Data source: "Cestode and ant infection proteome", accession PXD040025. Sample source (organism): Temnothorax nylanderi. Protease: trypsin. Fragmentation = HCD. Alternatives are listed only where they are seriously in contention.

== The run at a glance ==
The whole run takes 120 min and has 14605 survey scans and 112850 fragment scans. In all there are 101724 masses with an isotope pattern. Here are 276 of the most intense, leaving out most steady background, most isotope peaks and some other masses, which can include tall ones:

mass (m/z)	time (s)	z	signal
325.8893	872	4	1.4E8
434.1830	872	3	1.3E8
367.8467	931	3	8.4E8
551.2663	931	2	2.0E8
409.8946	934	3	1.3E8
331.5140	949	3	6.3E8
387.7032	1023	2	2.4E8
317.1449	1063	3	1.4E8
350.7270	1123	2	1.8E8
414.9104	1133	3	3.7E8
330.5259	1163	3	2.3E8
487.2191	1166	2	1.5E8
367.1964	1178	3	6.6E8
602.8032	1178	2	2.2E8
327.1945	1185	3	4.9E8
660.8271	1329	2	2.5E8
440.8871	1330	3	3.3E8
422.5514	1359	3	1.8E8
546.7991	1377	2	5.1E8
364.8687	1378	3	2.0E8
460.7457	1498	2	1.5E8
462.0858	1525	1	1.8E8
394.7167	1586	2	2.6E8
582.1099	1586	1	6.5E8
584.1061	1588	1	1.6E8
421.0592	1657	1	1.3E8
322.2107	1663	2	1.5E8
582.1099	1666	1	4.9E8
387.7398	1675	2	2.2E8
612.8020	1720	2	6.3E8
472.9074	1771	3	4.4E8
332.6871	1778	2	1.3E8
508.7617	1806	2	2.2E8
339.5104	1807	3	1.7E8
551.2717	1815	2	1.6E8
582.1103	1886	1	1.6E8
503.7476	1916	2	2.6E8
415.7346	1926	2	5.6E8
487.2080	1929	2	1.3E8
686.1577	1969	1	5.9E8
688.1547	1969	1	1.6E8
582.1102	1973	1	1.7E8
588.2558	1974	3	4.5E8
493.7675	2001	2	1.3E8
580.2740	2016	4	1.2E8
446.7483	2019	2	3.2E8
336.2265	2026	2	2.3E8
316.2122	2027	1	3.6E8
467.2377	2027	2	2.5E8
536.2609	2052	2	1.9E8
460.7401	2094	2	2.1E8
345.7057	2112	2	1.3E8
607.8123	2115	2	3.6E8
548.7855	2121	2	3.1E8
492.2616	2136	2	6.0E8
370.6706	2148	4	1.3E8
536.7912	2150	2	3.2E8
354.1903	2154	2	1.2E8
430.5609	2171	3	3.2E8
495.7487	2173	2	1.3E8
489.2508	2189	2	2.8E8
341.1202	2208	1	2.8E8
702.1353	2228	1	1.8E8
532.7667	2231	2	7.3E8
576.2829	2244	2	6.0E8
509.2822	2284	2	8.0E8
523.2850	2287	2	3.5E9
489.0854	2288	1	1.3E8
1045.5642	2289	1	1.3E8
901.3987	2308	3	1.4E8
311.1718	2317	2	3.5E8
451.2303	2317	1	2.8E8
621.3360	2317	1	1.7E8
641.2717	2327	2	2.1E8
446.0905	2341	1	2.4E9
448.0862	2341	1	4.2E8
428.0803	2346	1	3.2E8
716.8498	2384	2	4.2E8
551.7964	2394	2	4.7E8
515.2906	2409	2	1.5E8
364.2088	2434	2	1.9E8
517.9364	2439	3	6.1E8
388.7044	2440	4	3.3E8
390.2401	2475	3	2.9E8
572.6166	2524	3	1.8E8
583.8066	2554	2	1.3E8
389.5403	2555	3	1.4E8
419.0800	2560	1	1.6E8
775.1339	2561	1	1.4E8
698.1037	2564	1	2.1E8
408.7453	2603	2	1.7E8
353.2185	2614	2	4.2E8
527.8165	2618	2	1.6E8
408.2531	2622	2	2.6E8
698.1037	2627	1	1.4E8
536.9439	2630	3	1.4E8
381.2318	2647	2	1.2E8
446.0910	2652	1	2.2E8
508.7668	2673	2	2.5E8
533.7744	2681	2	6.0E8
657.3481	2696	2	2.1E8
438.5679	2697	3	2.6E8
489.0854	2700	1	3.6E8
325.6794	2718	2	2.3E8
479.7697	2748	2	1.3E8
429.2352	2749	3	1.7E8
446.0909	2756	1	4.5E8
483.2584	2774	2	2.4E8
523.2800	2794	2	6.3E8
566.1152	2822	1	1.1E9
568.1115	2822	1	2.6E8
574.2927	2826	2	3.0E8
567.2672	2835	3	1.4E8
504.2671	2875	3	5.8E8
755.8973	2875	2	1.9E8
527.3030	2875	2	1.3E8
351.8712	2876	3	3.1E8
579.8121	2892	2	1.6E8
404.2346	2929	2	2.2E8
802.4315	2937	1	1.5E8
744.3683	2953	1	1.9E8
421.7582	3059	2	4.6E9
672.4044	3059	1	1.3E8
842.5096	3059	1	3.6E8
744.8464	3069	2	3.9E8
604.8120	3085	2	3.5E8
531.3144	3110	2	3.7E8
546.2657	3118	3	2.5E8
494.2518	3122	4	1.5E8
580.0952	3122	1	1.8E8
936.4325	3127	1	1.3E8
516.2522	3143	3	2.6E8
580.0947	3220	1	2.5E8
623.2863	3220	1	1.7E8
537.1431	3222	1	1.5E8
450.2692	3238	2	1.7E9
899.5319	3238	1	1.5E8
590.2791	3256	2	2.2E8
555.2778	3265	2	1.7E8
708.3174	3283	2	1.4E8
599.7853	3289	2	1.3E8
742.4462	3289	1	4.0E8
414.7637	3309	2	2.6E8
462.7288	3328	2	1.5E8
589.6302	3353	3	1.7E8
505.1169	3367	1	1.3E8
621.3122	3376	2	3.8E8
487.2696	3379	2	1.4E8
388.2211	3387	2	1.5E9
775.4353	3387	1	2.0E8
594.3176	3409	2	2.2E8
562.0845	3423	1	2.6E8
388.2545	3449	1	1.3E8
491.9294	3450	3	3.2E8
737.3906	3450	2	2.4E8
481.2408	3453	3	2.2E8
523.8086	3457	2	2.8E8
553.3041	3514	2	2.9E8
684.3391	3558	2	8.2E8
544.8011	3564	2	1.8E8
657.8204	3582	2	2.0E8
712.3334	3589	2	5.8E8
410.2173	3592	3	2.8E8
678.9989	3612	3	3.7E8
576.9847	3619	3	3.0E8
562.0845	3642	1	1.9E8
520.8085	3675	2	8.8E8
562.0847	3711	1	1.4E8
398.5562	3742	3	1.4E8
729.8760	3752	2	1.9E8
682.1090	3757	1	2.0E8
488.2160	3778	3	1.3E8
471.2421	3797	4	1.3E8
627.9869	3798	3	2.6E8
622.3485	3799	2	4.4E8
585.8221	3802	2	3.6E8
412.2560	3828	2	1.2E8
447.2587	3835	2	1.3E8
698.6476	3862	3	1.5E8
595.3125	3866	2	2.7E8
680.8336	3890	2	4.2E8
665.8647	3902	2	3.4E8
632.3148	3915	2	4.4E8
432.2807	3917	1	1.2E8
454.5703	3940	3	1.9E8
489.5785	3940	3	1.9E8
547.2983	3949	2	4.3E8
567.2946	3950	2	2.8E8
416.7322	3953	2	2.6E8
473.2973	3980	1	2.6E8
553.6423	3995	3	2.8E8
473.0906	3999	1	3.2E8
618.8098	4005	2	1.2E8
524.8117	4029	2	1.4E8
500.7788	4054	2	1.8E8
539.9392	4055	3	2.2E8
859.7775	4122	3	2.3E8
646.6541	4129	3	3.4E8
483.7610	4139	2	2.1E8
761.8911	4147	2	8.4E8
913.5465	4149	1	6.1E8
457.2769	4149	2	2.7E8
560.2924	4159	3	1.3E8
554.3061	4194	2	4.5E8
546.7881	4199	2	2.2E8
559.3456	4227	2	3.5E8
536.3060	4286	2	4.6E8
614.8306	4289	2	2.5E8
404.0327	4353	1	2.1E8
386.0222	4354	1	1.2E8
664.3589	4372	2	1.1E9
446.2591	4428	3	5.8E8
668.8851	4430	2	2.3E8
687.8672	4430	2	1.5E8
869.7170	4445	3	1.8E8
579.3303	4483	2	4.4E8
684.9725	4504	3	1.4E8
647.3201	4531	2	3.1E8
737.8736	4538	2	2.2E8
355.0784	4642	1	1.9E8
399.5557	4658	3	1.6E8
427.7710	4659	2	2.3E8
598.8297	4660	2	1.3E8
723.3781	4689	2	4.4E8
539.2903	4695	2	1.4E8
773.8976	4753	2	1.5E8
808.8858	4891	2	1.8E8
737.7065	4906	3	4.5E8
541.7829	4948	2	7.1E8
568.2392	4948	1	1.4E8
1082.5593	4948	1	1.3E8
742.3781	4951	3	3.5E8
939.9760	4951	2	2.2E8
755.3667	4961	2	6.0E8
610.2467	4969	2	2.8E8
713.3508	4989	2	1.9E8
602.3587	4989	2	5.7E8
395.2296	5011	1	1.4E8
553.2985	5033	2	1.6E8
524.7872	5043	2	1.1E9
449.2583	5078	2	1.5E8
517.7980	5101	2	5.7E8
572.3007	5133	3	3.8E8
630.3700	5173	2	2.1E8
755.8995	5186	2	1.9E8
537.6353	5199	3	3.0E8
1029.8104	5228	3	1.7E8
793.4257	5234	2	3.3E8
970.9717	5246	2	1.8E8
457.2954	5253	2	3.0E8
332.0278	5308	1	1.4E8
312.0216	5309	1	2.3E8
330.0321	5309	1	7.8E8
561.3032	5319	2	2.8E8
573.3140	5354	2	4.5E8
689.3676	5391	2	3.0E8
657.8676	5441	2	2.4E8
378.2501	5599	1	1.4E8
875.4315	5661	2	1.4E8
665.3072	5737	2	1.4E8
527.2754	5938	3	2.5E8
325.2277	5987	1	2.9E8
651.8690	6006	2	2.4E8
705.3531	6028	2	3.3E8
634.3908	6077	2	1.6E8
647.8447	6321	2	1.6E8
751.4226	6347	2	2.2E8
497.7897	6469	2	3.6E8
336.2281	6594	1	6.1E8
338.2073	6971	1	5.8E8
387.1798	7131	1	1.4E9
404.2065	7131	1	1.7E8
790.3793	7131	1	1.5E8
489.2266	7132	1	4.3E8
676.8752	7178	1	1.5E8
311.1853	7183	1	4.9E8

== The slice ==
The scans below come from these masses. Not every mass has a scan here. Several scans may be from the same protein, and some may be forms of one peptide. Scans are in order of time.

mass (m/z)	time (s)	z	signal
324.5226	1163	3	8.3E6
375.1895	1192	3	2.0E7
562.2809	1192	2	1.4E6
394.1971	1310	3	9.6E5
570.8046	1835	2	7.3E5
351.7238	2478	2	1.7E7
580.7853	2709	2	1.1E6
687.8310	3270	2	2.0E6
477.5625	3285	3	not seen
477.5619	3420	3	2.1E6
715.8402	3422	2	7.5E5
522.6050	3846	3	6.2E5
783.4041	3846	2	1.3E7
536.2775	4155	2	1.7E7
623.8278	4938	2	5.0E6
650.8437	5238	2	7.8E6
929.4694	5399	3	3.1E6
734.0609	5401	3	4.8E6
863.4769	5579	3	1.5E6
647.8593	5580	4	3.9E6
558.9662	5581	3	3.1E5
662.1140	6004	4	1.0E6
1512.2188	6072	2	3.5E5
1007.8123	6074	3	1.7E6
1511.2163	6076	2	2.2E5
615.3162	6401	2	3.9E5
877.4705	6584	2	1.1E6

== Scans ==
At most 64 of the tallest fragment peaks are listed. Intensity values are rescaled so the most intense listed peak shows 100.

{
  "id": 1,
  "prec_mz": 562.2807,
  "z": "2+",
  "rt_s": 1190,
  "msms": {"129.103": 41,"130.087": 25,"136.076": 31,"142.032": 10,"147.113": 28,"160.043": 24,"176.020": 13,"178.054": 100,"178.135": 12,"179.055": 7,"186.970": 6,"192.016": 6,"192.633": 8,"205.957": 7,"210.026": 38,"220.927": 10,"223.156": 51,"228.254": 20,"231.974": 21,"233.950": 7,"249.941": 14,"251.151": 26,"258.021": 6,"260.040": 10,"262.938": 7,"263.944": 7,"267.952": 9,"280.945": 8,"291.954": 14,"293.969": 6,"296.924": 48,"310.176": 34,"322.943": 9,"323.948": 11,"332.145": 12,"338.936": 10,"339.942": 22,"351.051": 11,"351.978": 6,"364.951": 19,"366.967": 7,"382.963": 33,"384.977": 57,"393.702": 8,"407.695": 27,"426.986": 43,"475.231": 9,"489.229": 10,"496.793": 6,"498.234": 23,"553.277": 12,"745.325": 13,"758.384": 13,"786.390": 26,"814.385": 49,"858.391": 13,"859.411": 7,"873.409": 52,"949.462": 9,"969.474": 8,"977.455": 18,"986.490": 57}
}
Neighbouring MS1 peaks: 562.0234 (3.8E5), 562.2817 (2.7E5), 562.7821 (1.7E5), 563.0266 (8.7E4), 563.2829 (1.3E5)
Assignment: HIDRYEYK [98%]
Ion assignments: 129.103 (y1-18); 130.087 (y1-17); 136.076 (Imm-Y); 147.113 (y1); 223.156 (a2); 251.151 (b2); 310.176 (y2); 407.695 (b6^2); 489.229 (b7^2); 553.277 (prec-18^2); 758.384 (y5); 786.390 (a6); 814.385 (b6); 873.409 (y6); 969.474 (y7-17); 977.455 (b7); 986.490 (y7)

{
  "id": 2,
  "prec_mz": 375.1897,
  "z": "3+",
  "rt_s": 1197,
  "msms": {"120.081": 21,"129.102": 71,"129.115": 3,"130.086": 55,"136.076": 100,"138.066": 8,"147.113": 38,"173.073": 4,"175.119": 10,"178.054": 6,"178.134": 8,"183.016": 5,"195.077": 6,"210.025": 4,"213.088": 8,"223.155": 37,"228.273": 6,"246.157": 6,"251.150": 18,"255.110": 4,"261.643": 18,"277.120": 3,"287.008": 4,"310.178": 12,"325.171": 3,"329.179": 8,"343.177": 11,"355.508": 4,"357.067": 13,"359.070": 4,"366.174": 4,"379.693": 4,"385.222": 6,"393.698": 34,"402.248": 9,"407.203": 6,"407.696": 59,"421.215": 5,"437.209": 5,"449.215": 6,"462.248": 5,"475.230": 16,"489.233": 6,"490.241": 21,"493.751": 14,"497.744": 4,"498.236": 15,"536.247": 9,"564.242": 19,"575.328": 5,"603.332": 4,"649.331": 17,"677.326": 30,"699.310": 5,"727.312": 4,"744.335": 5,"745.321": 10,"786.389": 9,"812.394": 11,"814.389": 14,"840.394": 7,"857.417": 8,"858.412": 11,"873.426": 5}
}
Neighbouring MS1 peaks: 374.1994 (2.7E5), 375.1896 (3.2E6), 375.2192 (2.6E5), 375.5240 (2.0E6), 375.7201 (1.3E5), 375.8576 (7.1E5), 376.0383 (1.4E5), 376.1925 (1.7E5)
The same neutral mass as scan 1, in a different charge state and at about the same time. The peaks in common include scan 1's b2, b6, b6^2, b7^2, y1, y2 and y6.
Assignment: HIDRYEYK [99%]
Ion assignments: 129.102 (y1-18); 129.115 (Imm-R); 130.086 (y1-17); 136.076 (Imm-Y); 147.113 (y1); 223.155 (a2); 251.150 (b2); 261.643 (b4^2); 310.178 (y2); 343.177 (b5^2); 366.174 (b3); 379.693 (y5^2); 385.222 (internal IDR); 407.696 (b6^2); 421.215 (y3-18); 437.209 (y6^2); 449.215 (internal RYE); 489.233 (b7^2); 493.751 (y7^2); 564.242 (internal DRYE); 786.389 (a6); 814.389 (b6); 873.426 (y6)

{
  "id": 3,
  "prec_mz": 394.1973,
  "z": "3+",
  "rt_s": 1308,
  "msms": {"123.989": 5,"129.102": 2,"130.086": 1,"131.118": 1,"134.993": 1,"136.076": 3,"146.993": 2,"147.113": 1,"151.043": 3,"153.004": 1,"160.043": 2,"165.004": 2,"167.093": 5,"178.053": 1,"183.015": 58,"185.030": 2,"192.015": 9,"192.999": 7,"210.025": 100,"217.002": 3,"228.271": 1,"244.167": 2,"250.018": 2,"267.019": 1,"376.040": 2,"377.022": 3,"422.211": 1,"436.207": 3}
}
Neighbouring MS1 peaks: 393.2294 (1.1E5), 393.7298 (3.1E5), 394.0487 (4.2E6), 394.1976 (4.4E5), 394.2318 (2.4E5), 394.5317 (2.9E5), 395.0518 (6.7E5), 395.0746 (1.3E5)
Assignment: H[+57.0215]IDRYEYK [15%] / [+57.0215]-HIDRYEYK [15%]
The fragments leave the site open.
Ion assignments under the best match: 129.102 (y1-18); 130.086 (y1-17); 136.076 (Imm-Y); 147.113 (y1); 167.093 (a1); 436.207 (b6^2)

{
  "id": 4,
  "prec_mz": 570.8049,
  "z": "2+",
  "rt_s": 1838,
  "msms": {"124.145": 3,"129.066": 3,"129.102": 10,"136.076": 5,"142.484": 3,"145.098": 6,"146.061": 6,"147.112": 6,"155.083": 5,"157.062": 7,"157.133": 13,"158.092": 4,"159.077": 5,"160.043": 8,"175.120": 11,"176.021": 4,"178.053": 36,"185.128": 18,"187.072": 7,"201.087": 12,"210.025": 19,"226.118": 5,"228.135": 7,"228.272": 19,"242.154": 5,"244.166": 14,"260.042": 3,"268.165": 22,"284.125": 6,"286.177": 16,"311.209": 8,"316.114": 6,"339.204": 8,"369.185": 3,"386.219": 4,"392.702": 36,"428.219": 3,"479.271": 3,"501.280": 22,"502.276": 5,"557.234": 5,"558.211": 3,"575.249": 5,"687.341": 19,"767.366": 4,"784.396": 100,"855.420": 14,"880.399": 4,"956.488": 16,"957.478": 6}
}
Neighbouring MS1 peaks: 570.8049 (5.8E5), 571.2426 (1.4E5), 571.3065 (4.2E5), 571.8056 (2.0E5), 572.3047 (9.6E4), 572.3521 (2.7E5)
Assignment: LATAPGEPTQR [99%]
Ion assignments: 155.083 (internal PG); 157.133 (a2); 158.092 (y1-17); 159.077 (internal GE-28); 175.120 (y1); 185.128 (b2); 187.072 (internal GE); 226.118 (internal APG); 268.165 (b3-18); 284.125 (internal PGE); 286.177 (b3); 339.204 (b4-18); 386.219 (y3-18); 392.702 (y7^2); 428.219 (y8^2); 501.280 (y4); 687.341 (y6); 767.366 (y7-17); 784.396 (y7); 956.488 (y9)

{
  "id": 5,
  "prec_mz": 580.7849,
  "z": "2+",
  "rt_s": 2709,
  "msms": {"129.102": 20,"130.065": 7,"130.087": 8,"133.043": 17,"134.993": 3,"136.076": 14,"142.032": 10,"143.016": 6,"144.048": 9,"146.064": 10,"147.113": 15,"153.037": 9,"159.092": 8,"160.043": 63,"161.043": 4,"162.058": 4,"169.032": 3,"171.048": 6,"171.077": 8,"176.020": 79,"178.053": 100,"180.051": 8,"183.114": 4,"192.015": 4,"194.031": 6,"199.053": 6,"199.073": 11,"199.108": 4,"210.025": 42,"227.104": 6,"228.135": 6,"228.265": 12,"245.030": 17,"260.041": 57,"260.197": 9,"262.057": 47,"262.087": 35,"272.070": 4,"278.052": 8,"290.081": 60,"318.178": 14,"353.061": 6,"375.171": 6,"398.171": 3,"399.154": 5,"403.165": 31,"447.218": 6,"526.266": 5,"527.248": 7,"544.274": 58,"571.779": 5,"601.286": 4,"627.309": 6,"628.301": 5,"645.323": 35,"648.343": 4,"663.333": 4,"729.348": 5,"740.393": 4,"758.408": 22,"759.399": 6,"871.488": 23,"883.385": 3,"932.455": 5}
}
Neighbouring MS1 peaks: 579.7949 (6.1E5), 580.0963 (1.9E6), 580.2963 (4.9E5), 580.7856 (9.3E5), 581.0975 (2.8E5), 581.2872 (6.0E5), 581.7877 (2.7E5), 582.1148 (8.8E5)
Assignment: C[+57.0215]ELLTPEGNK [99%]
Ion assignments: 129.102 (y1-18); 130.087 (y1-17); 133.043 (a1); 147.113 (y1); 262.087 (a2); 272.070 (b2-18); 290.081 (b2); 318.178 (y3); 375.171 (a3); 403.165 (b3); 447.218 (y4); 526.266 (y5-18); 527.248 (y5-17); 544.274 (y5); 571.779 (prec-18^2); 627.309 (y6-18); 628.301 (y6-17); 645.323 (y6); 740.393 (y7-18); 758.408 (y7); 871.488 (y8)

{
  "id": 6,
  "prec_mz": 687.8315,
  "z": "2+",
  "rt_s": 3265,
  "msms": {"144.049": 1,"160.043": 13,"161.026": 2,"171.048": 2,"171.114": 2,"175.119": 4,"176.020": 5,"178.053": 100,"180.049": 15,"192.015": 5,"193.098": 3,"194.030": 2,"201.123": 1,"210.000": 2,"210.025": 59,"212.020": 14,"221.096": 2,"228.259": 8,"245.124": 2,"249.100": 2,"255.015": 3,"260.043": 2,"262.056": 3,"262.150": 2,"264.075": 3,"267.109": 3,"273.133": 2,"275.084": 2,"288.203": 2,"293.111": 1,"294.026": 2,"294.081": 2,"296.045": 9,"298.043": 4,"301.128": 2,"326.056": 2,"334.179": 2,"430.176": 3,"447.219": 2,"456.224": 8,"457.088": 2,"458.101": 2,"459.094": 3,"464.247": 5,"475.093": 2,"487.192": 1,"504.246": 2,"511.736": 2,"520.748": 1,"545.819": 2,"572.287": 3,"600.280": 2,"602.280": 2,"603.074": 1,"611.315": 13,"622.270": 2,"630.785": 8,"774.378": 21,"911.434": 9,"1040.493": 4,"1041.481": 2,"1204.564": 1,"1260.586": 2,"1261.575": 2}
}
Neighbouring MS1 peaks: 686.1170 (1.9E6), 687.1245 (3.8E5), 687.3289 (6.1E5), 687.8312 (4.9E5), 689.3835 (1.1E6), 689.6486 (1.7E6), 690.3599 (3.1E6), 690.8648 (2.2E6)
Assignment: IGYEHYFTTSR isolated at M+1 [99%]
Ion assignments: 171.114 (b2); 175.119 (y1); 245.124 (y2-17); 262.150 (y2); 334.179 (b3); 430.176 (internal YEH); 447.219 (y4-17); 456.224 (y7^2); 464.247 (y4); 487.192 (internal GYEH); 511.736 (y8-18^2); 520.748 (y8^2); 572.287 (a5); 600.280 (b5); 602.280 (y9^2); 611.315 (y5); 622.270 (y10-17^2); 630.785 (y10^2); 774.378 (y6); 911.434 (y7); 1040.493 (y8); 1260.586 (y10)

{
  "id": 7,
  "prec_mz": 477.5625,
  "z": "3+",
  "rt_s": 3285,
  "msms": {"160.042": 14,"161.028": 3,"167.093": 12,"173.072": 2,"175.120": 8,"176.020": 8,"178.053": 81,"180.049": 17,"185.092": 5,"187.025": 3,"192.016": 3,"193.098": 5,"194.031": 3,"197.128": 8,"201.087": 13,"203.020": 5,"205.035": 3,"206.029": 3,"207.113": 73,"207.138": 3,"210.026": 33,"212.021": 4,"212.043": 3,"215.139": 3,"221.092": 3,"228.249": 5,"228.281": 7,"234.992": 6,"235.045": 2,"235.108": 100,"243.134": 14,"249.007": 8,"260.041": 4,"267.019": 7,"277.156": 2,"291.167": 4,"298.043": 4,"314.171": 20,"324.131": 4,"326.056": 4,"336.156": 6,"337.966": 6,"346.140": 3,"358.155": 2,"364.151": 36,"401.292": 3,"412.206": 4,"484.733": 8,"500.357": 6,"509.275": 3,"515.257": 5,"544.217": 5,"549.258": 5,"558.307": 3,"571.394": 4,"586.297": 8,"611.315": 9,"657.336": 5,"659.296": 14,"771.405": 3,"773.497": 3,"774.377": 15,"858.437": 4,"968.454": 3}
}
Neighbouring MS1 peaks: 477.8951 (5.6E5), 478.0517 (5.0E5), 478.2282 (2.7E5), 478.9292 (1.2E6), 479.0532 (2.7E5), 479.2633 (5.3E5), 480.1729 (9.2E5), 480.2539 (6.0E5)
Assignment: IGYEH[+57.0215]YFTTSR [40%]
Ion assignments: 175.120 (y1); 484.733 (y7^2); 549.258 (y8^2); 611.315 (y5); 659.296 (y10^2); 774.377 (y6); 968.454 (y7)

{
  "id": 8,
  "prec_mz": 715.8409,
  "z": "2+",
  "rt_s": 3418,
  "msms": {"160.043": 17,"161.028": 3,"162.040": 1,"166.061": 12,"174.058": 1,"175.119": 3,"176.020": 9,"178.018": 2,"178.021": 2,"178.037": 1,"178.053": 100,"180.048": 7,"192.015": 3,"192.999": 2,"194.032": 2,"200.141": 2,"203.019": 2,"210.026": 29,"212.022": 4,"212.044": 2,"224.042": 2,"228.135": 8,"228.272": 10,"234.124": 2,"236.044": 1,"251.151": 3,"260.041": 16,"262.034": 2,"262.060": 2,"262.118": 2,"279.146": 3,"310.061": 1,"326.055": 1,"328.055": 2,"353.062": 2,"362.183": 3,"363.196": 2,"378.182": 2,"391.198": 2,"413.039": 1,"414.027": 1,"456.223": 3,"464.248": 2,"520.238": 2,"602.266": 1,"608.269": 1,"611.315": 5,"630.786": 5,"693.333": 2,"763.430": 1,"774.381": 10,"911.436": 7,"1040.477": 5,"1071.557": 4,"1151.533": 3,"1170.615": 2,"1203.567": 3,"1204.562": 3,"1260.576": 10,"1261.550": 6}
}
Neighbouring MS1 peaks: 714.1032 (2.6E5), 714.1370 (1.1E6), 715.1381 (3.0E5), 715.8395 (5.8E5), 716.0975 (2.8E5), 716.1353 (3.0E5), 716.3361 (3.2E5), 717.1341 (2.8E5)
Assignment: [+57.0215]-IGYEHYFTTSR [85%]
Ion assignments: 175.119 (y1); 200.141 (a2); 228.135 (b2); 363.196 (y3); 391.198 (b3); 456.223 (y7^2); 464.248 (y4); 520.238 (b4); 602.266 (y9^2); 611.315 (y5); 630.786 (y10^2); 774.381 (y6); 911.436 (y7); 1040.477 (y8); 1151.533 (b9-18); 1260.576 (y10)

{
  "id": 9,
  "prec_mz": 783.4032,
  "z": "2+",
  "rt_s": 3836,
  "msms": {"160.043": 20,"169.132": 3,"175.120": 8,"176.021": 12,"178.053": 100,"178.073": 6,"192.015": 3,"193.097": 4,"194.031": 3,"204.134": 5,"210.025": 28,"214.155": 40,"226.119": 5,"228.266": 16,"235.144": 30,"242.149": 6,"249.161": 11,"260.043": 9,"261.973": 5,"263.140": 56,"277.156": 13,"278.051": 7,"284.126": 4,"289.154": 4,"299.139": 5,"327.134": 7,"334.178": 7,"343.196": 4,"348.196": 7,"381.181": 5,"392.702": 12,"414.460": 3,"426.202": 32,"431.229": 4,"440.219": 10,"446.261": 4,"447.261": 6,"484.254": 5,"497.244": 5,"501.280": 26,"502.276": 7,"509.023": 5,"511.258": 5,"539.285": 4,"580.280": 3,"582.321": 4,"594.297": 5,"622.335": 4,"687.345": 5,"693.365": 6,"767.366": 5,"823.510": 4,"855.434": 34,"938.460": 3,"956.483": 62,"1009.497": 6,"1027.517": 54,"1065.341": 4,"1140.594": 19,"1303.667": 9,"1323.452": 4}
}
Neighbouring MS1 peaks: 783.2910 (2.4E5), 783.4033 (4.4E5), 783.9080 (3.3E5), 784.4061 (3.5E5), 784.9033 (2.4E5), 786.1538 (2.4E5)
Against scan 4, the neutral mass is about 425.20 Da heavier. Shared peaks include that scan's y1, y4, y6, y7^2 and y9.
Assignment: VYYLATAPGEPTQR [99%]
Ion assignments: 175.120 (y1); 226.119 (internal APG); 235.144 (a2); 249.161 (internal YL-28); 263.140 (b2); 277.156 (internal YL); 284.126 (internal PGE); 299.139 (internal YY-28); 327.134 (internal YY); 381.181 (internal PGEP); 392.702 (y7^2); 426.202 (b3); 440.219 (internal YYL); 484.254 (y4-17); 501.280 (y4); 511.258 (internal YYLA); 539.285 (b4); 687.345 (y6); 693.365 (b6-18); 767.366 (y7-17); 855.434 (y8); 956.483 (y9); 1027.517 (y10); 1140.594 (y11); 1303.667 (y12)

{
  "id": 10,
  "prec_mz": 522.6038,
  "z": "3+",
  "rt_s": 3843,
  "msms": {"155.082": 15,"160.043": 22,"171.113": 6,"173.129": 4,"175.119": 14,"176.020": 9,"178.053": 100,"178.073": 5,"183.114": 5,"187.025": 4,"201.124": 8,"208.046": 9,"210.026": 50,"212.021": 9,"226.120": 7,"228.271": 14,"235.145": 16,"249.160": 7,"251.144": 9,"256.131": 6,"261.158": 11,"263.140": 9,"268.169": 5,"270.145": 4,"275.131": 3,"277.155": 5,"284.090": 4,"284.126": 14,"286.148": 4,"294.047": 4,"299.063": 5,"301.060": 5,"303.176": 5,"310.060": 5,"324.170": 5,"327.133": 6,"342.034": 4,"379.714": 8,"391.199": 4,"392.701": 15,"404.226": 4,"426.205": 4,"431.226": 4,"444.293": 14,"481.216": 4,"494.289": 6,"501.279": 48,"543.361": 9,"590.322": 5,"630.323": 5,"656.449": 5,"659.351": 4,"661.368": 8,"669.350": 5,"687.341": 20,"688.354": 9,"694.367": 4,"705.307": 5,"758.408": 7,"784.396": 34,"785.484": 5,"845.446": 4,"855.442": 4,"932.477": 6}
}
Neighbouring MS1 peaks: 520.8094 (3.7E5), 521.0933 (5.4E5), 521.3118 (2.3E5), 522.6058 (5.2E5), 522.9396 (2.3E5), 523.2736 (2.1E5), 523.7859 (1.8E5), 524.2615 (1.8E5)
The same neutral mass as scan 9, at another charge and at about the same time. Recurring here: scan 9's b2, b3, y1, y4, y6, y7^2 and y8.
Assignment: VYYLATAPGEPTQR [99%]
Ion assignments: 175.119 (y1); 226.120 (internal APG); 235.145 (a2); 251.144 (y4^2); 263.140 (b2); 270.145 (internal TAP); 284.126 (internal PGE); 286.148 (y2-17); 303.176 (y2); 392.701 (y7^2); 404.226 (y3); 426.205 (b3); 501.279 (y4); 630.323 (y5); 687.341 (y6); 784.396 (y7); 855.442 (y8)

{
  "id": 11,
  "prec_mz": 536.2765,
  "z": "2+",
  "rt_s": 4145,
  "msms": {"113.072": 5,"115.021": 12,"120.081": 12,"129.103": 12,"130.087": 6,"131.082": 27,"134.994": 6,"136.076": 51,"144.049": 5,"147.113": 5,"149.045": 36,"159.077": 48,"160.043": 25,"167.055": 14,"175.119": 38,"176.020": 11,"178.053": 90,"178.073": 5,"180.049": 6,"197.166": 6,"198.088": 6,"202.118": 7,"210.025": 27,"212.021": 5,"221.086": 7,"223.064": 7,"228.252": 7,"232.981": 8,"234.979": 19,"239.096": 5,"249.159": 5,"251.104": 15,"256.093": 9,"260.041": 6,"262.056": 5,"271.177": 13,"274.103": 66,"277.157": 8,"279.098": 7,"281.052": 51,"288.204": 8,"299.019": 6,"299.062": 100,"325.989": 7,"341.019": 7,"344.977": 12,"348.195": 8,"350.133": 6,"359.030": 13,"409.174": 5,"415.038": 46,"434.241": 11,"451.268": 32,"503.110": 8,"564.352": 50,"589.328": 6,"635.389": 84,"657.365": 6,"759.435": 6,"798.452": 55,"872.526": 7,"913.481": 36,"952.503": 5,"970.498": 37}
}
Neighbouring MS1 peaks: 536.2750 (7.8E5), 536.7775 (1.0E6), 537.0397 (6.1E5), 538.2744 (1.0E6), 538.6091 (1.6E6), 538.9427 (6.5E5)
Assignment: TGN[+0.9840]YALYLR [99%]
Ion assignments: 131.082 (a2); 136.076 (Imm-Y); 159.077 (b2); 175.119 (y1); 249.159 (internal LY-28); 251.104 (internal N[+0.9840]Y-28); 256.093 (b3-18); 271.177 (y2-17); 274.103 (b3); 277.157 (internal LY); 279.098 (internal N[+0.9840]Y); 288.204 (y2); 348.195 (internal YAL); 350.133 (internal N[+0.9840]YA); 434.241 (y3-17); 451.268 (y3); 564.352 (y4); 635.389 (y5); 798.452 (y6); 913.481 (y7); 970.498 (y8)

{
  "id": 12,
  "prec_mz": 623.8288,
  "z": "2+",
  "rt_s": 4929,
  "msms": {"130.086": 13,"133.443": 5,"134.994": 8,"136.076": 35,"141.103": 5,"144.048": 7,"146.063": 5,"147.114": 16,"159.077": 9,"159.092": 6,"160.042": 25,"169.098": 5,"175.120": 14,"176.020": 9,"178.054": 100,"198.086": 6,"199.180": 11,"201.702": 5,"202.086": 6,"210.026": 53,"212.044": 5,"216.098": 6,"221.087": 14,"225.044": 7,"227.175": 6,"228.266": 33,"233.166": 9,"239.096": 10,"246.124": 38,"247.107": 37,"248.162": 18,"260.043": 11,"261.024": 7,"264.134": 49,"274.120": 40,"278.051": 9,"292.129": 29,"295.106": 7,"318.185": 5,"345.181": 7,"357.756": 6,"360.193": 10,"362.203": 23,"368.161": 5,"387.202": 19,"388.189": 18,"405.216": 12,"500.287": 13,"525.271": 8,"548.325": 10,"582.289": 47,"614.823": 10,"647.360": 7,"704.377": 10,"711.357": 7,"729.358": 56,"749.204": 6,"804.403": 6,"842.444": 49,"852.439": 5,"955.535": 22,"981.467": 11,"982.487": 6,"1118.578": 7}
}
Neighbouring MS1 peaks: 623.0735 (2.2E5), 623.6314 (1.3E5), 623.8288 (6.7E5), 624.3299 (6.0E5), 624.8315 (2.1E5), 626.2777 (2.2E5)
Assignment: QYILFGYNTK [99%]
Ion assignments: 130.086 (y1-17); 136.076 (Imm-Y); 147.114 (y1); 198.086 (internal NT-18); 199.180 (internal IL-28); 216.098 (internal NT); 227.175 (internal IL); 248.162 (y2); 264.134 (a2); 274.120 (b2-18); 292.129 (b2); 318.185 (internal LFG); 345.181 (y3-17); 362.203 (y3); 368.161 (internal FGY); 387.202 (b3-18); 388.189 (b3-17); 405.216 (b3); 500.287 (b4-18); 525.271 (y4); 582.289 (y5); 614.823 (prec-18^2); 647.360 (b5-18); 704.377 (b6-18); 711.357 (y6-18); 729.358 (y6); 842.444 (y7); 955.535 (y8); 1118.578 (y9)

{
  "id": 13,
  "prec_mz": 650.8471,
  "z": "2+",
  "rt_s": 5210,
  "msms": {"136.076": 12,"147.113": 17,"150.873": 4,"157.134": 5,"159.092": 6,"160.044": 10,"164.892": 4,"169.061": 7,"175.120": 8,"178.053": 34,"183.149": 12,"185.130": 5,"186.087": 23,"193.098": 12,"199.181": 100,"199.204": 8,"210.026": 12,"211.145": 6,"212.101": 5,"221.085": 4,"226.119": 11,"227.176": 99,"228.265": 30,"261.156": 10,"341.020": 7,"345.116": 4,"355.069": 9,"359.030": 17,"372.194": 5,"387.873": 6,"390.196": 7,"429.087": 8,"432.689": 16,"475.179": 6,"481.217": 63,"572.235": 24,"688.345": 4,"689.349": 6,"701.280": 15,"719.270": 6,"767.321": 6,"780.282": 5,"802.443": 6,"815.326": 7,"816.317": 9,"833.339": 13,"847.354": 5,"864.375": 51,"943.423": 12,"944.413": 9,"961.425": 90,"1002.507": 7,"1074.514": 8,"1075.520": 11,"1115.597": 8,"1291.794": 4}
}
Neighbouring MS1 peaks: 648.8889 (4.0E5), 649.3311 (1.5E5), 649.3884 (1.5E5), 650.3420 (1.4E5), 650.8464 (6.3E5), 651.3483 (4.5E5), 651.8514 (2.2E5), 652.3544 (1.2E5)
Assignment: LLLPPDFDENK [99%]
Ion assignments: 147.113 (y1); 183.149 (internal LP-28); 199.181 (a2); 211.145 (internal LP); 227.176 (b2); 261.156 (y2); 390.196 (y3); 432.689 (y7^2); 481.217 (y8^2); 572.235 (internal PPDFD); 701.280 (internal PPDFDE); 767.321 (y6); 847.354 (y7-17); 864.375 (y7); 943.423 (y8-18); 961.425 (y8); 1074.514 (y9)

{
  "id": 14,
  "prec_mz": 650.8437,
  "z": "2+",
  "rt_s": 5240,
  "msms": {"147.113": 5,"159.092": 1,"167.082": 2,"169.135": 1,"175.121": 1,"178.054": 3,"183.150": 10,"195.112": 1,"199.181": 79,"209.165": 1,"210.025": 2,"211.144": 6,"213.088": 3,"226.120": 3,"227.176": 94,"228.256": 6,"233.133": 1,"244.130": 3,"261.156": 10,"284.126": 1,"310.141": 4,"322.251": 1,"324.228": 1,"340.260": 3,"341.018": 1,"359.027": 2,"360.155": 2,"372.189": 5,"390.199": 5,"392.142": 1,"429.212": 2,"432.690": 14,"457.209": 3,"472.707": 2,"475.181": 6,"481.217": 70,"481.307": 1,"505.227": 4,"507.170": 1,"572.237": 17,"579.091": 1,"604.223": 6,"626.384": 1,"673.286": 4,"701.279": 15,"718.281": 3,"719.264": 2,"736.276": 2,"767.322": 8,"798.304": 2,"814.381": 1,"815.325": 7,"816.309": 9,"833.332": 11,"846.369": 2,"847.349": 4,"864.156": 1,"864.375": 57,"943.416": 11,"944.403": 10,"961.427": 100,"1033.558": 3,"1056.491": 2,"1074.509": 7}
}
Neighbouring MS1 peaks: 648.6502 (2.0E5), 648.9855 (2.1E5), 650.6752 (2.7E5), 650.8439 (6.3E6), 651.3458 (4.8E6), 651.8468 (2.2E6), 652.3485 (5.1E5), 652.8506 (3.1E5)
The same precursor as scan 13. The peaks in common include scan 13's y2, y3, y6, y7, y7^2, y8, y8^2 and y9.
Assignment: LLLPPDFDENK [99%]
Ion assignments: 147.113 (y1); 183.150 (internal LP-28); 195.112 (internal PP); 199.181 (a2); 209.165 (b2-18); 211.144 (internal LP); 213.088 (internal PD); 227.176 (b2); 244.130 (y2-17); 261.156 (y2); 310.141 (internal PPD); 322.251 (b3-18); 324.228 (internal LLP); 340.260 (b3); 360.155 (internal PDF); 372.189 (y3-18); 390.199 (y3); 432.690 (y7^2); 457.209 (internal PPDF); 472.707 (y8-17^2); 475.181 (internal PDFD); 481.217 (y8^2); 505.227 (y4); 507.170 (internal DFDE); 572.237 (internal PPDFD); 604.223 (internal PDFDE); 701.279 (internal PPDFDE); 767.322 (y6); 846.369 (y7-18); 847.349 (y7-17); 864.375 (y7); 943.416 (y8-18); 944.403 (y8-17); 961.427 (y8); 1074.509 (y9)

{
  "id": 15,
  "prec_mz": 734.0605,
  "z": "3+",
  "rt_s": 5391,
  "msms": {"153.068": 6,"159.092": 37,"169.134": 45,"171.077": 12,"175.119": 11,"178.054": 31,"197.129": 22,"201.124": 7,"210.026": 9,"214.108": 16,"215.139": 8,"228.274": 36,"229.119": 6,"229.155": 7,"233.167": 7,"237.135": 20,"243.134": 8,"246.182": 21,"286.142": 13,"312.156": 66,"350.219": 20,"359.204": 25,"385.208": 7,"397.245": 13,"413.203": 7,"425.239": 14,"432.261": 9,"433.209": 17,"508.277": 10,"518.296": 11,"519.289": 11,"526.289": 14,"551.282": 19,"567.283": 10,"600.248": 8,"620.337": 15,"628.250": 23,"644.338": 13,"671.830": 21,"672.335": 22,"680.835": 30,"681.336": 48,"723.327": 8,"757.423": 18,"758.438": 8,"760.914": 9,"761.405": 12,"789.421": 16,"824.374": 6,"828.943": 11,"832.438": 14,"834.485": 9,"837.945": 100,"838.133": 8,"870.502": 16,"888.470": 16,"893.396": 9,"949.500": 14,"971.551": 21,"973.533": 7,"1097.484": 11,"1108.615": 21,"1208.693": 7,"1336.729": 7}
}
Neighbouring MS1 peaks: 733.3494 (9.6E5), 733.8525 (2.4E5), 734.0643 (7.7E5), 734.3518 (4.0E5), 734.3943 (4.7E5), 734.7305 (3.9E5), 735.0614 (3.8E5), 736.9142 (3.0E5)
Assignment: PVDLTPGPSEVHTILAVDSPR [99%]
Ion assignments: 169.134 (a2); 175.119 (y1); 197.129 (b2); 201.124 (internal DL-28); 215.139 (internal LT); 229.119 (internal DL); 237.135 (internal VH); 286.142 (internal AVD); 312.156 (b3); 359.204 (y3); 397.245 (a4); 413.203 (internal PSEV); 425.239 (b4); 508.277 (b5-18); 526.289 (b5); 644.338 (y6); 757.423 (y7); 760.914 (y14^2); 789.421 (y15^2); 828.943 (y16-18^2); 837.945 (y16^2); 870.502 (y8); 888.470 (y17^2); 971.551 (y9); 1108.615 (y10); 1336.729 (y12)

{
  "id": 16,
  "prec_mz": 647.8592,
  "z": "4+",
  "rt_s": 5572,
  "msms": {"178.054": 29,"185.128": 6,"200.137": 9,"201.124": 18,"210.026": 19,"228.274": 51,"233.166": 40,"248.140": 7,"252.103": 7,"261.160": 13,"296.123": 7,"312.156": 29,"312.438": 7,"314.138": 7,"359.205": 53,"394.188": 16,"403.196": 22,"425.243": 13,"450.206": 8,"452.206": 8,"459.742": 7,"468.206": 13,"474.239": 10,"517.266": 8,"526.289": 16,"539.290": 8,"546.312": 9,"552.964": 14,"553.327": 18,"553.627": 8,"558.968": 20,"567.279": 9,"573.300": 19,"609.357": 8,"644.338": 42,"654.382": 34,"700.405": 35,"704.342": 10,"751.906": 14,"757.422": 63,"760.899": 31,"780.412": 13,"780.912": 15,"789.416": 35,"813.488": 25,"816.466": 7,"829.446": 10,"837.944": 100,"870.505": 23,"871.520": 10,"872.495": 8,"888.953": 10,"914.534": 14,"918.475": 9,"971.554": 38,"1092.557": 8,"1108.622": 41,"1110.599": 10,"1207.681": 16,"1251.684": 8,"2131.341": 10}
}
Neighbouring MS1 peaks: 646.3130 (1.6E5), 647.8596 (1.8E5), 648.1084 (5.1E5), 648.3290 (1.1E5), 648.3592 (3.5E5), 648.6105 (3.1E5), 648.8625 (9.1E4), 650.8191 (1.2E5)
Relative to scan 15, the neutral mass is about 388.25 Da heavier. Shared peaks include that scan's y3, y6, y7, y8, y9, y10, y15^2 and y16^2. Moved by the same mass: scan 15's b3 to 700.405 (b6 here), b4 to 813.488 (b7 here), b5 to 914.534 (b8 here).
Assignment: FIKPVDLTPGPSEVHTILAVDSPR [99%]
Ion assignments: 185.128 (internal LA); 233.166 (a2); 261.160 (b2); 296.123 (internal PSE-18); 312.156 (internal PVD); 314.138 (internal PSE); 359.205 (y3); 425.243 (internal PVDL); 468.206 (internal PGPSE); 526.289 (internal PVDLT); 558.968 (y16^3); 567.279 (internal PGPSEV); 573.300 (y5); 644.338 (y6); 700.405 (b6); 751.906 (y14-18^2); 757.422 (y7); 780.412 (y15-18^2); 780.912 (y15-17^2); 789.416 (y15^2); 813.488 (b7); 837.944 (y16^2); 870.505 (y8); 914.534 (b8); 971.554 (y9); 1108.622 (y10); 1207.681 (y11)

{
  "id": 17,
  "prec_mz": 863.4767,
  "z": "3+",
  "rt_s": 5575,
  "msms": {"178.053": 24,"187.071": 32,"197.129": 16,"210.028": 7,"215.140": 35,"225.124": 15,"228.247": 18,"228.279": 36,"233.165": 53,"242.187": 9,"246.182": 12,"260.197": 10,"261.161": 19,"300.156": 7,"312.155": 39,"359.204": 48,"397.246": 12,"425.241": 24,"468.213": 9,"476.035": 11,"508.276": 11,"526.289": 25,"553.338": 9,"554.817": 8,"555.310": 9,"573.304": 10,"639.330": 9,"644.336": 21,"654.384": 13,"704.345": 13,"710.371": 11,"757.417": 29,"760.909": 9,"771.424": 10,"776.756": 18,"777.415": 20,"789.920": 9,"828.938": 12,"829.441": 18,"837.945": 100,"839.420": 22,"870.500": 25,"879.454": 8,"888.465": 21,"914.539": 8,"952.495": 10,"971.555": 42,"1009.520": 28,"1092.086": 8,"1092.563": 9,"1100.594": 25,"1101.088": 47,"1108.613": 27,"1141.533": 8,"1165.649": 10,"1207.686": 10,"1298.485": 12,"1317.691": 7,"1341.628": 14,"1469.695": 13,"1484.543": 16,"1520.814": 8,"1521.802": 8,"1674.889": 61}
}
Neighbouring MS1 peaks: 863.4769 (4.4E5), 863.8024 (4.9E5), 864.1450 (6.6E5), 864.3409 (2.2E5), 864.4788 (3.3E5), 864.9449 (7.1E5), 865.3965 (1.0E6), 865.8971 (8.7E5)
The same neutral mass as scan 16, in a different charge state and at about the same time. The peaks in common include that scan's y5, y6, y7, y8, y9, y10, y11 and y16^2.
Assignment: FIKPVDLTPGPSEVHTILAVDSPR [99%]
Ion assignments: 197.129 (internal PV); 215.140 (internal LT); 233.165 (a2); 242.187 (internal IK); 261.161 (b2); 312.155 (internal PVD); 359.204 (y3); 425.241 (internal PVDL); 468.213 (internal PGPSE); 526.289 (b10-17^2); 554.817 (y10^2); 573.304 (y5); 644.336 (y6); 757.417 (y7); 760.909 (y14^2); 776.756 (y22^3); 828.938 (y16-18^2); 829.441 (y16-17^2); 837.945 (y16^2); 870.500 (y8); 879.454 (y17-18^2); 888.465 (y17^2); 914.539 (b8); 971.555 (y9); 1092.086 (y21-17^2); 1100.594 (y21^2); 1101.088 (y21^2+i); 1108.613 (y10); 1165.649 (b11); 1207.686 (y11); 1520.814 (y14); 1674.889 (y16)

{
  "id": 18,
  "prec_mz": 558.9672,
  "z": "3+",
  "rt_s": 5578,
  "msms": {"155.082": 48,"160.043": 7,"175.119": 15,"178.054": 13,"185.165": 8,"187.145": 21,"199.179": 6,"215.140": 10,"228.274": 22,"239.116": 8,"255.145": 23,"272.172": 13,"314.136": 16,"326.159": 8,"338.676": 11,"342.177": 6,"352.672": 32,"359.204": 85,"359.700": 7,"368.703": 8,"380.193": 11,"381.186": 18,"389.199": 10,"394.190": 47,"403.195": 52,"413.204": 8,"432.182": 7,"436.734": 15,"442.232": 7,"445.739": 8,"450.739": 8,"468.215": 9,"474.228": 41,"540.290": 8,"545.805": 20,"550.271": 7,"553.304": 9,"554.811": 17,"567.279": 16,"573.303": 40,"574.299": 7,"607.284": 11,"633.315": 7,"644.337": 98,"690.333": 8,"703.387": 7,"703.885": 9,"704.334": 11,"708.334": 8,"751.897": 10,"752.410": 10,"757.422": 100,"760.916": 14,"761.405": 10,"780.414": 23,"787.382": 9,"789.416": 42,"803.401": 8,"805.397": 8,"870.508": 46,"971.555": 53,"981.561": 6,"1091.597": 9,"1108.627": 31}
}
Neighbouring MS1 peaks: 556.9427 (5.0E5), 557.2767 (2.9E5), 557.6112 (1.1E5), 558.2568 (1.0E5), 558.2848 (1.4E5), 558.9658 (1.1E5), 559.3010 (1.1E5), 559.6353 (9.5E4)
Relative to scan 15, this peptide measures about 525.28 Da lighter. The peaks in common include that scan's y3, y6, y7, y8, y9, y10, y14^2 and y15^2.
Assignment: PGPSEVHTILAVDSPR [99%]
Ion assignments: 155.082 (b2); 175.119 (y1); 187.145 (internal TI-28); 215.140 (internal TI); 239.116 (internal HT); 255.145 (y2-17); 272.172 (y2); 314.136 (internal PSE); 342.177 (y3-17); 352.672 (b7^2); 359.204 (y3); 394.190 (b8-18^2); 403.195 (b8^2); 413.204 (internal PSEV); 450.739 (b9-18^2); 468.215 (b5); 474.228 (y4); 545.805 (y10-18^2); 554.811 (y10^2); 567.279 (b6); 573.303 (y5); 644.337 (y6); 703.387 (y13-18^2); 703.885 (y13-18^2+i); 704.334 (b7); 751.897 (y14-18^2); 757.422 (y7); 760.916 (y14^2); 780.414 (y15-18^2); 787.382 (b8-18); 789.416 (y15^2); 805.397 (b8); 870.508 (y8); 971.555 (y9); 1091.597 (y10-17); 1108.627 (y10)

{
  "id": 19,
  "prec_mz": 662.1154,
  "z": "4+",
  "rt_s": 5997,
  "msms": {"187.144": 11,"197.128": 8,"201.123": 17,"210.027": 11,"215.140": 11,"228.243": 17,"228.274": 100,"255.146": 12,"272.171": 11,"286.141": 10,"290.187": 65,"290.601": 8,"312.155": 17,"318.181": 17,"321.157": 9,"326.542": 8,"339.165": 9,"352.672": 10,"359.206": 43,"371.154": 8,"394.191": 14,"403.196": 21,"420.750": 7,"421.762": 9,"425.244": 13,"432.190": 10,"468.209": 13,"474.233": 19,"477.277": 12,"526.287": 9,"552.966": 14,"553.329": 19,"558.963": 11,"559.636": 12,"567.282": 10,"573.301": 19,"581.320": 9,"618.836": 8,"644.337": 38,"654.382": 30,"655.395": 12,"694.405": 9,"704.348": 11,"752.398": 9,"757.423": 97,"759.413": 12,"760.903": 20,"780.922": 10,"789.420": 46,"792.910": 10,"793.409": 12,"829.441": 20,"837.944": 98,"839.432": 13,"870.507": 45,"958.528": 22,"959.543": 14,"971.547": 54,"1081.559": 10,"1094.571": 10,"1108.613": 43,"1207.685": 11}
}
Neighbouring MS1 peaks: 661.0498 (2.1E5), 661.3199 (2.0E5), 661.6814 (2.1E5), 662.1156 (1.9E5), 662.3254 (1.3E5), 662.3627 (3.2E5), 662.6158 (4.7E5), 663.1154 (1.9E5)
Against scan 17, the neutral mass is about 57.02 Da heavier. Recurring here: scan 17's y3, y5, y6, y10, y11 and y14^2. Shifted by that mass: scan 17's b2 to 318.181, b8 to 971.547.
Assignment: [+57.0215]-FIKPVDLTPGPSEVHTILAVDSPR [70%]
Ion assignments: 187.144 (internal LT-28); 197.128 (internal PV); 215.140 (internal LT); 255.146 (y2-17); 272.171 (y2); 286.141 (internal AVD); 290.187 (a2); 312.155 (internal PVD); 318.181 (b2); 339.165 (internal PGPS); 359.206 (y3); 371.154 (internal GPSE); 468.209 (internal PGPSE); 474.233 (y4); 477.277 (b8-18^2); 526.287 (b9-17^2); 558.963 (b15^3); 573.301 (y5); 644.337 (y6); 752.398 (y14-17^2); 757.423 (b6); 760.903 (y14^2); 789.420 (y15^2); 829.441 (b15-17^2); 837.944 (b15^2); 870.507 (b7); 971.547 (b8); 1108.613 (y10); 1207.685 (y11)

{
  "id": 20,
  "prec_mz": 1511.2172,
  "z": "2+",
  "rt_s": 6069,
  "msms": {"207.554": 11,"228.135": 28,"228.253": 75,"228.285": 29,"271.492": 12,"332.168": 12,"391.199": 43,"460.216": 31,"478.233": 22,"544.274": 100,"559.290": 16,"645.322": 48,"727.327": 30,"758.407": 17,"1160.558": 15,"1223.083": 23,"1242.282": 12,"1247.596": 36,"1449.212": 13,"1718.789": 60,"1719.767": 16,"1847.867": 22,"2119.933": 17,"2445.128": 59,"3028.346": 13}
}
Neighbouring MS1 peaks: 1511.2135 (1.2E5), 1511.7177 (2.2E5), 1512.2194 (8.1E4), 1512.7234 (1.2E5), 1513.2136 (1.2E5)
Compared with scan 5, this peptide measures about 1860.86 Da heavier. The peaks in common include scan 5's y5, y6 and y7.
Assignment: NLYSVPLDGSQEPTC[+57.0215]ISC[+57.0215]ELLTPEGNK [90%]
Ion assignments: 228.135 (b2); 391.199 (b3); 460.216 (b4-18); 478.233 (b4); 544.274 (y5); 559.290 (b5-18); 645.322 (y6); 758.407 (y7); 1160.558 (y10); 1223.083 (y22^2); 1247.596 (y11); 1847.867 (y16); 2445.128 (y22)

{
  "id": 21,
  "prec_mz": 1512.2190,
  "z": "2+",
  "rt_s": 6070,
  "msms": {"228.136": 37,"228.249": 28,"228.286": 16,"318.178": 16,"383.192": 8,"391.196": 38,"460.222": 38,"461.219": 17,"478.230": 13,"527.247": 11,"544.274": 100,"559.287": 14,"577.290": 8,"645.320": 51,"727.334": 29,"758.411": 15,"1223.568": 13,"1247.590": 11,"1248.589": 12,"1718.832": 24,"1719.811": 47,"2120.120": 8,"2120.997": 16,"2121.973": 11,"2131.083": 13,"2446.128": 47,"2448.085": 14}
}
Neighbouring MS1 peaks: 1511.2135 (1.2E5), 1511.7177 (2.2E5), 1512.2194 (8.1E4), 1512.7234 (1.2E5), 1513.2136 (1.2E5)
Assignment: NLYSVPLDGSQ[+0.9840]EPTC[+57.0215]ISC[+57.0215]ELLTPEGNK isolated at M+1 [70%] / NLYSVPLDGSQEPTC[+57.0215]ISC[+57.0215]ELLTPEGNK isolated at M+2 [15%]
Either deamidation, or the instrument picked a heavier isotope.
Ion assignments under the best match: 228.136 (b2); 318.178 (y3); 383.192 (internal PLDG); 391.196 (b3); 460.222 (b4-18); 478.230 (b4); 527.247 (y5-17); 544.274 (y5); 559.287 (b5-18); 577.290 (b5); 645.320 (y6); 758.411 (y7); 1223.568 (y22^2); 1247.590 (y11); 1248.589 (y11+i); 1718.832 (y15); 2446.128 (y22)

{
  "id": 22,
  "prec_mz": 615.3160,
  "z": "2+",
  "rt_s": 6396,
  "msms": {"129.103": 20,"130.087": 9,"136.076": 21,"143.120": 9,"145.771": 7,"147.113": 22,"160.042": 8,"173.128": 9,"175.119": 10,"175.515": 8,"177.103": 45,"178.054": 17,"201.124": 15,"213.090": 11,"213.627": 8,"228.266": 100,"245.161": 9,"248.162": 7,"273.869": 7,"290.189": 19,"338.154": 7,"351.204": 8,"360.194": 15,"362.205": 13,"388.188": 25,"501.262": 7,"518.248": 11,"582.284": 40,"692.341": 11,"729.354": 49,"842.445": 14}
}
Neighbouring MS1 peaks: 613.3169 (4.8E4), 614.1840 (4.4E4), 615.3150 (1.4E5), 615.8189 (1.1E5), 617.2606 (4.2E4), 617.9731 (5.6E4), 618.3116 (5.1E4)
Relative to scan 12, this peptide measures about 17.03 Da lighter. The peaks in common include that scan's y1, y2, y3, y5, y6 and y7. Shifted by that mass: that scan's b3 to 388.188.
Assignment: [-17.0265]-QYILFGYNTK [99%]
Ion assignments: 129.103 (y1-18); 130.087 (y1-17); 136.076 (Imm-Y); 147.113 (y1); 248.162 (y2); 360.194 (a3); 362.205 (y3); 388.188 (b3); 582.284 (y5); 729.354 (y6); 842.445 (y7)

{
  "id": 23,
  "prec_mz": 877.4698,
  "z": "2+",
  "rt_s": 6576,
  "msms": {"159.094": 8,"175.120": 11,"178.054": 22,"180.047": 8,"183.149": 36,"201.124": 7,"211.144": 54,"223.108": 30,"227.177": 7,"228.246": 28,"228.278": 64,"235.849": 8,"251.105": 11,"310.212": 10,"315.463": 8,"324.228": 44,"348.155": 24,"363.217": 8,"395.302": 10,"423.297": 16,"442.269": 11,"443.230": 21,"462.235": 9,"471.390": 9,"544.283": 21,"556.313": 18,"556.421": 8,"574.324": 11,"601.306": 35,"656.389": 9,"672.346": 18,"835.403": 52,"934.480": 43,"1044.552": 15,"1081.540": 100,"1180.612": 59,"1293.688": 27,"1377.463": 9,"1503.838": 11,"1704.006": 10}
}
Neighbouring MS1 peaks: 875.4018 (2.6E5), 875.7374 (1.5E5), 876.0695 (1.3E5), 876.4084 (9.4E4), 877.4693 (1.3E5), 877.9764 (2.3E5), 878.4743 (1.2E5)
Assignment: SYPLLVFVYAGPNSAR [99%]
Ion assignments: 175.120 (y1); 183.149 (internal PL-28); 211.144 (internal PL); 223.108 (a2); 227.177 (internal LL); 251.105 (b2); 324.228 (internal PLL); 348.155 (b3); 423.297 (internal PLLV); 443.230 (b4-18); 544.283 (y5); 556.313 (b5-18); 574.324 (b5); 601.306 (y6); 672.346 (y7); 835.403 (y8); 934.480 (y9); 1081.540 (y10); 1180.612 (y11); 1293.688 (y12); 1503.838 (y14)

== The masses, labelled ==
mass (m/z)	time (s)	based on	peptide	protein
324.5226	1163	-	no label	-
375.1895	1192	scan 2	HIDRYEYK	a variant or close relative of Venom dipeptidyl peptidase 4 (A0A4S2KLZ2)
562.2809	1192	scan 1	HIDRYEYK	a variant or close relative of Venom dipeptidyl peptidase 4 (A0A4S2KLZ2)
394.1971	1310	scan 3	H[+57.0215]IDRYEYK (only a guess)	a variant or close relative of Venom dipeptidyl peptidase 4 (A0A4S2KLZ2), if the peptide is right
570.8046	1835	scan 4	LATAPGEPTQR	Venom dipeptidyl peptidase 4 (A0A4S2KLZ2)
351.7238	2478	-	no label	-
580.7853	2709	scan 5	C[+57.0215]ELLTPEGNK	a variant or close relative of Venom dipeptidyl peptidase 4 (A0A4S2KLZ2)
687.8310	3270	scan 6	IGYEHYFTTSR isolated at M+1	Venom dipeptidyl peptidase 4 (A0A4S2KLZ2)
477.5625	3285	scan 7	IGYEH[+57.0215]YFTTSR (only a guess)	Venom dipeptidyl peptidase 4 (A0A4S2KLZ2), if the peptide is right
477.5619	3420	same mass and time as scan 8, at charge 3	[+57.0215]-IGYEHYFTTSR	Venom dipeptidyl peptidase 4 (A0A4S2KLZ2)
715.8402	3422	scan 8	[+57.0215]-IGYEHYFTTSR	Venom dipeptidyl peptidase 4 (A0A4S2KLZ2)
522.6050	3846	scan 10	VYYLATAPGEPTQR	Venom dipeptidyl peptidase 4 (A0A4S2KLZ2)
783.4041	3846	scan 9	VYYLATAPGEPTQR	Venom dipeptidyl peptidase 4 (A0A4S2KLZ2)
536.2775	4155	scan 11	TGN[+0.9840]YALYLR	Venom dipeptidyl peptidase 4 (A0A4S2KLZ2)
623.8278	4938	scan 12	QYILFGYNTK	Venom dipeptidyl peptidase 4 (A0A4S2KLZ2)
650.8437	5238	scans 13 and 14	LLLPPDFDENK	Venom dipeptidyl peptidase 4 (A0A4S2KLZ2)
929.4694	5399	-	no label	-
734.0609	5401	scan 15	PVDLTPGPSEVHTILAVDSPR	Venom dipeptidyl peptidase 4 (A0A4S2KLZ2)
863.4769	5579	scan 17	FIKPVDLTPGPSEVHTILAVDSPR	Venom dipeptidyl peptidase 4 (A0A4S2KLZ2)
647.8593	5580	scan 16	FIKPVDLTPGPSEVHTILAVDSPR	Venom dipeptidyl peptidase 4 (A0A4S2KLZ2)
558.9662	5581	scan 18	PGPSEVHTILAVDSPR	Venom dipeptidyl peptidase 4 (A0A4S2KLZ2)
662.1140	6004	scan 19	[+57.0215]-FIKPVDLTPGPSEVHTILAVDSPR (uncertain)	Venom dipeptidyl peptidase 4 (A0A4S2KLZ2), if the peptide is right
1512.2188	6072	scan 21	NLYSVPLDGSQ[+0.9840]EPTC[+57.0215]ISC[+57.0215]ELLTPEGNK isolated at M+1 (uncertain)	a variant or close relative of Venom dipeptidyl peptidase 4 (A0A4S2KLZ2)
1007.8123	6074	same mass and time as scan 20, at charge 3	NLYSVPLDGSQEPTC[+57.0215]ISC[+57.0215]ELLTPEGNK	a variant or close relative of Venom dipeptidyl peptidase 4 (A0A4S2KLZ2)
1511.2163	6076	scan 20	NLYSVPLDGSQEPTC[+57.0215]ISC[+57.0215]ELLTPEGNK	a variant or close relative of Venom dipeptidyl peptidase 4 (A0A4S2KLZ2)
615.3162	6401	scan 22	[-17.0265]-QYILFGYNTK	Venom dipeptidyl peptidase 4 (A0A4S2KLZ2)
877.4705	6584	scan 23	SYPLLVFVYAGPNSAR	Venom dipeptidyl peptidase 4 (A0A4S2KLZ2)

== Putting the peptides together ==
- Scans 1, 2, 4, 5, 6, 8, 9, 10, 11, 12, 13, 14, 15, 16, 17, 18, 20, 21, 22 and 23: 13 peptides of Venom dipeptidyl peptidase 4 (DBV15_05223, A0A4S2KLZ2, Temnothorax longispinosus) or of its close relatives. Scans 3, 7 and 19 may belong here too.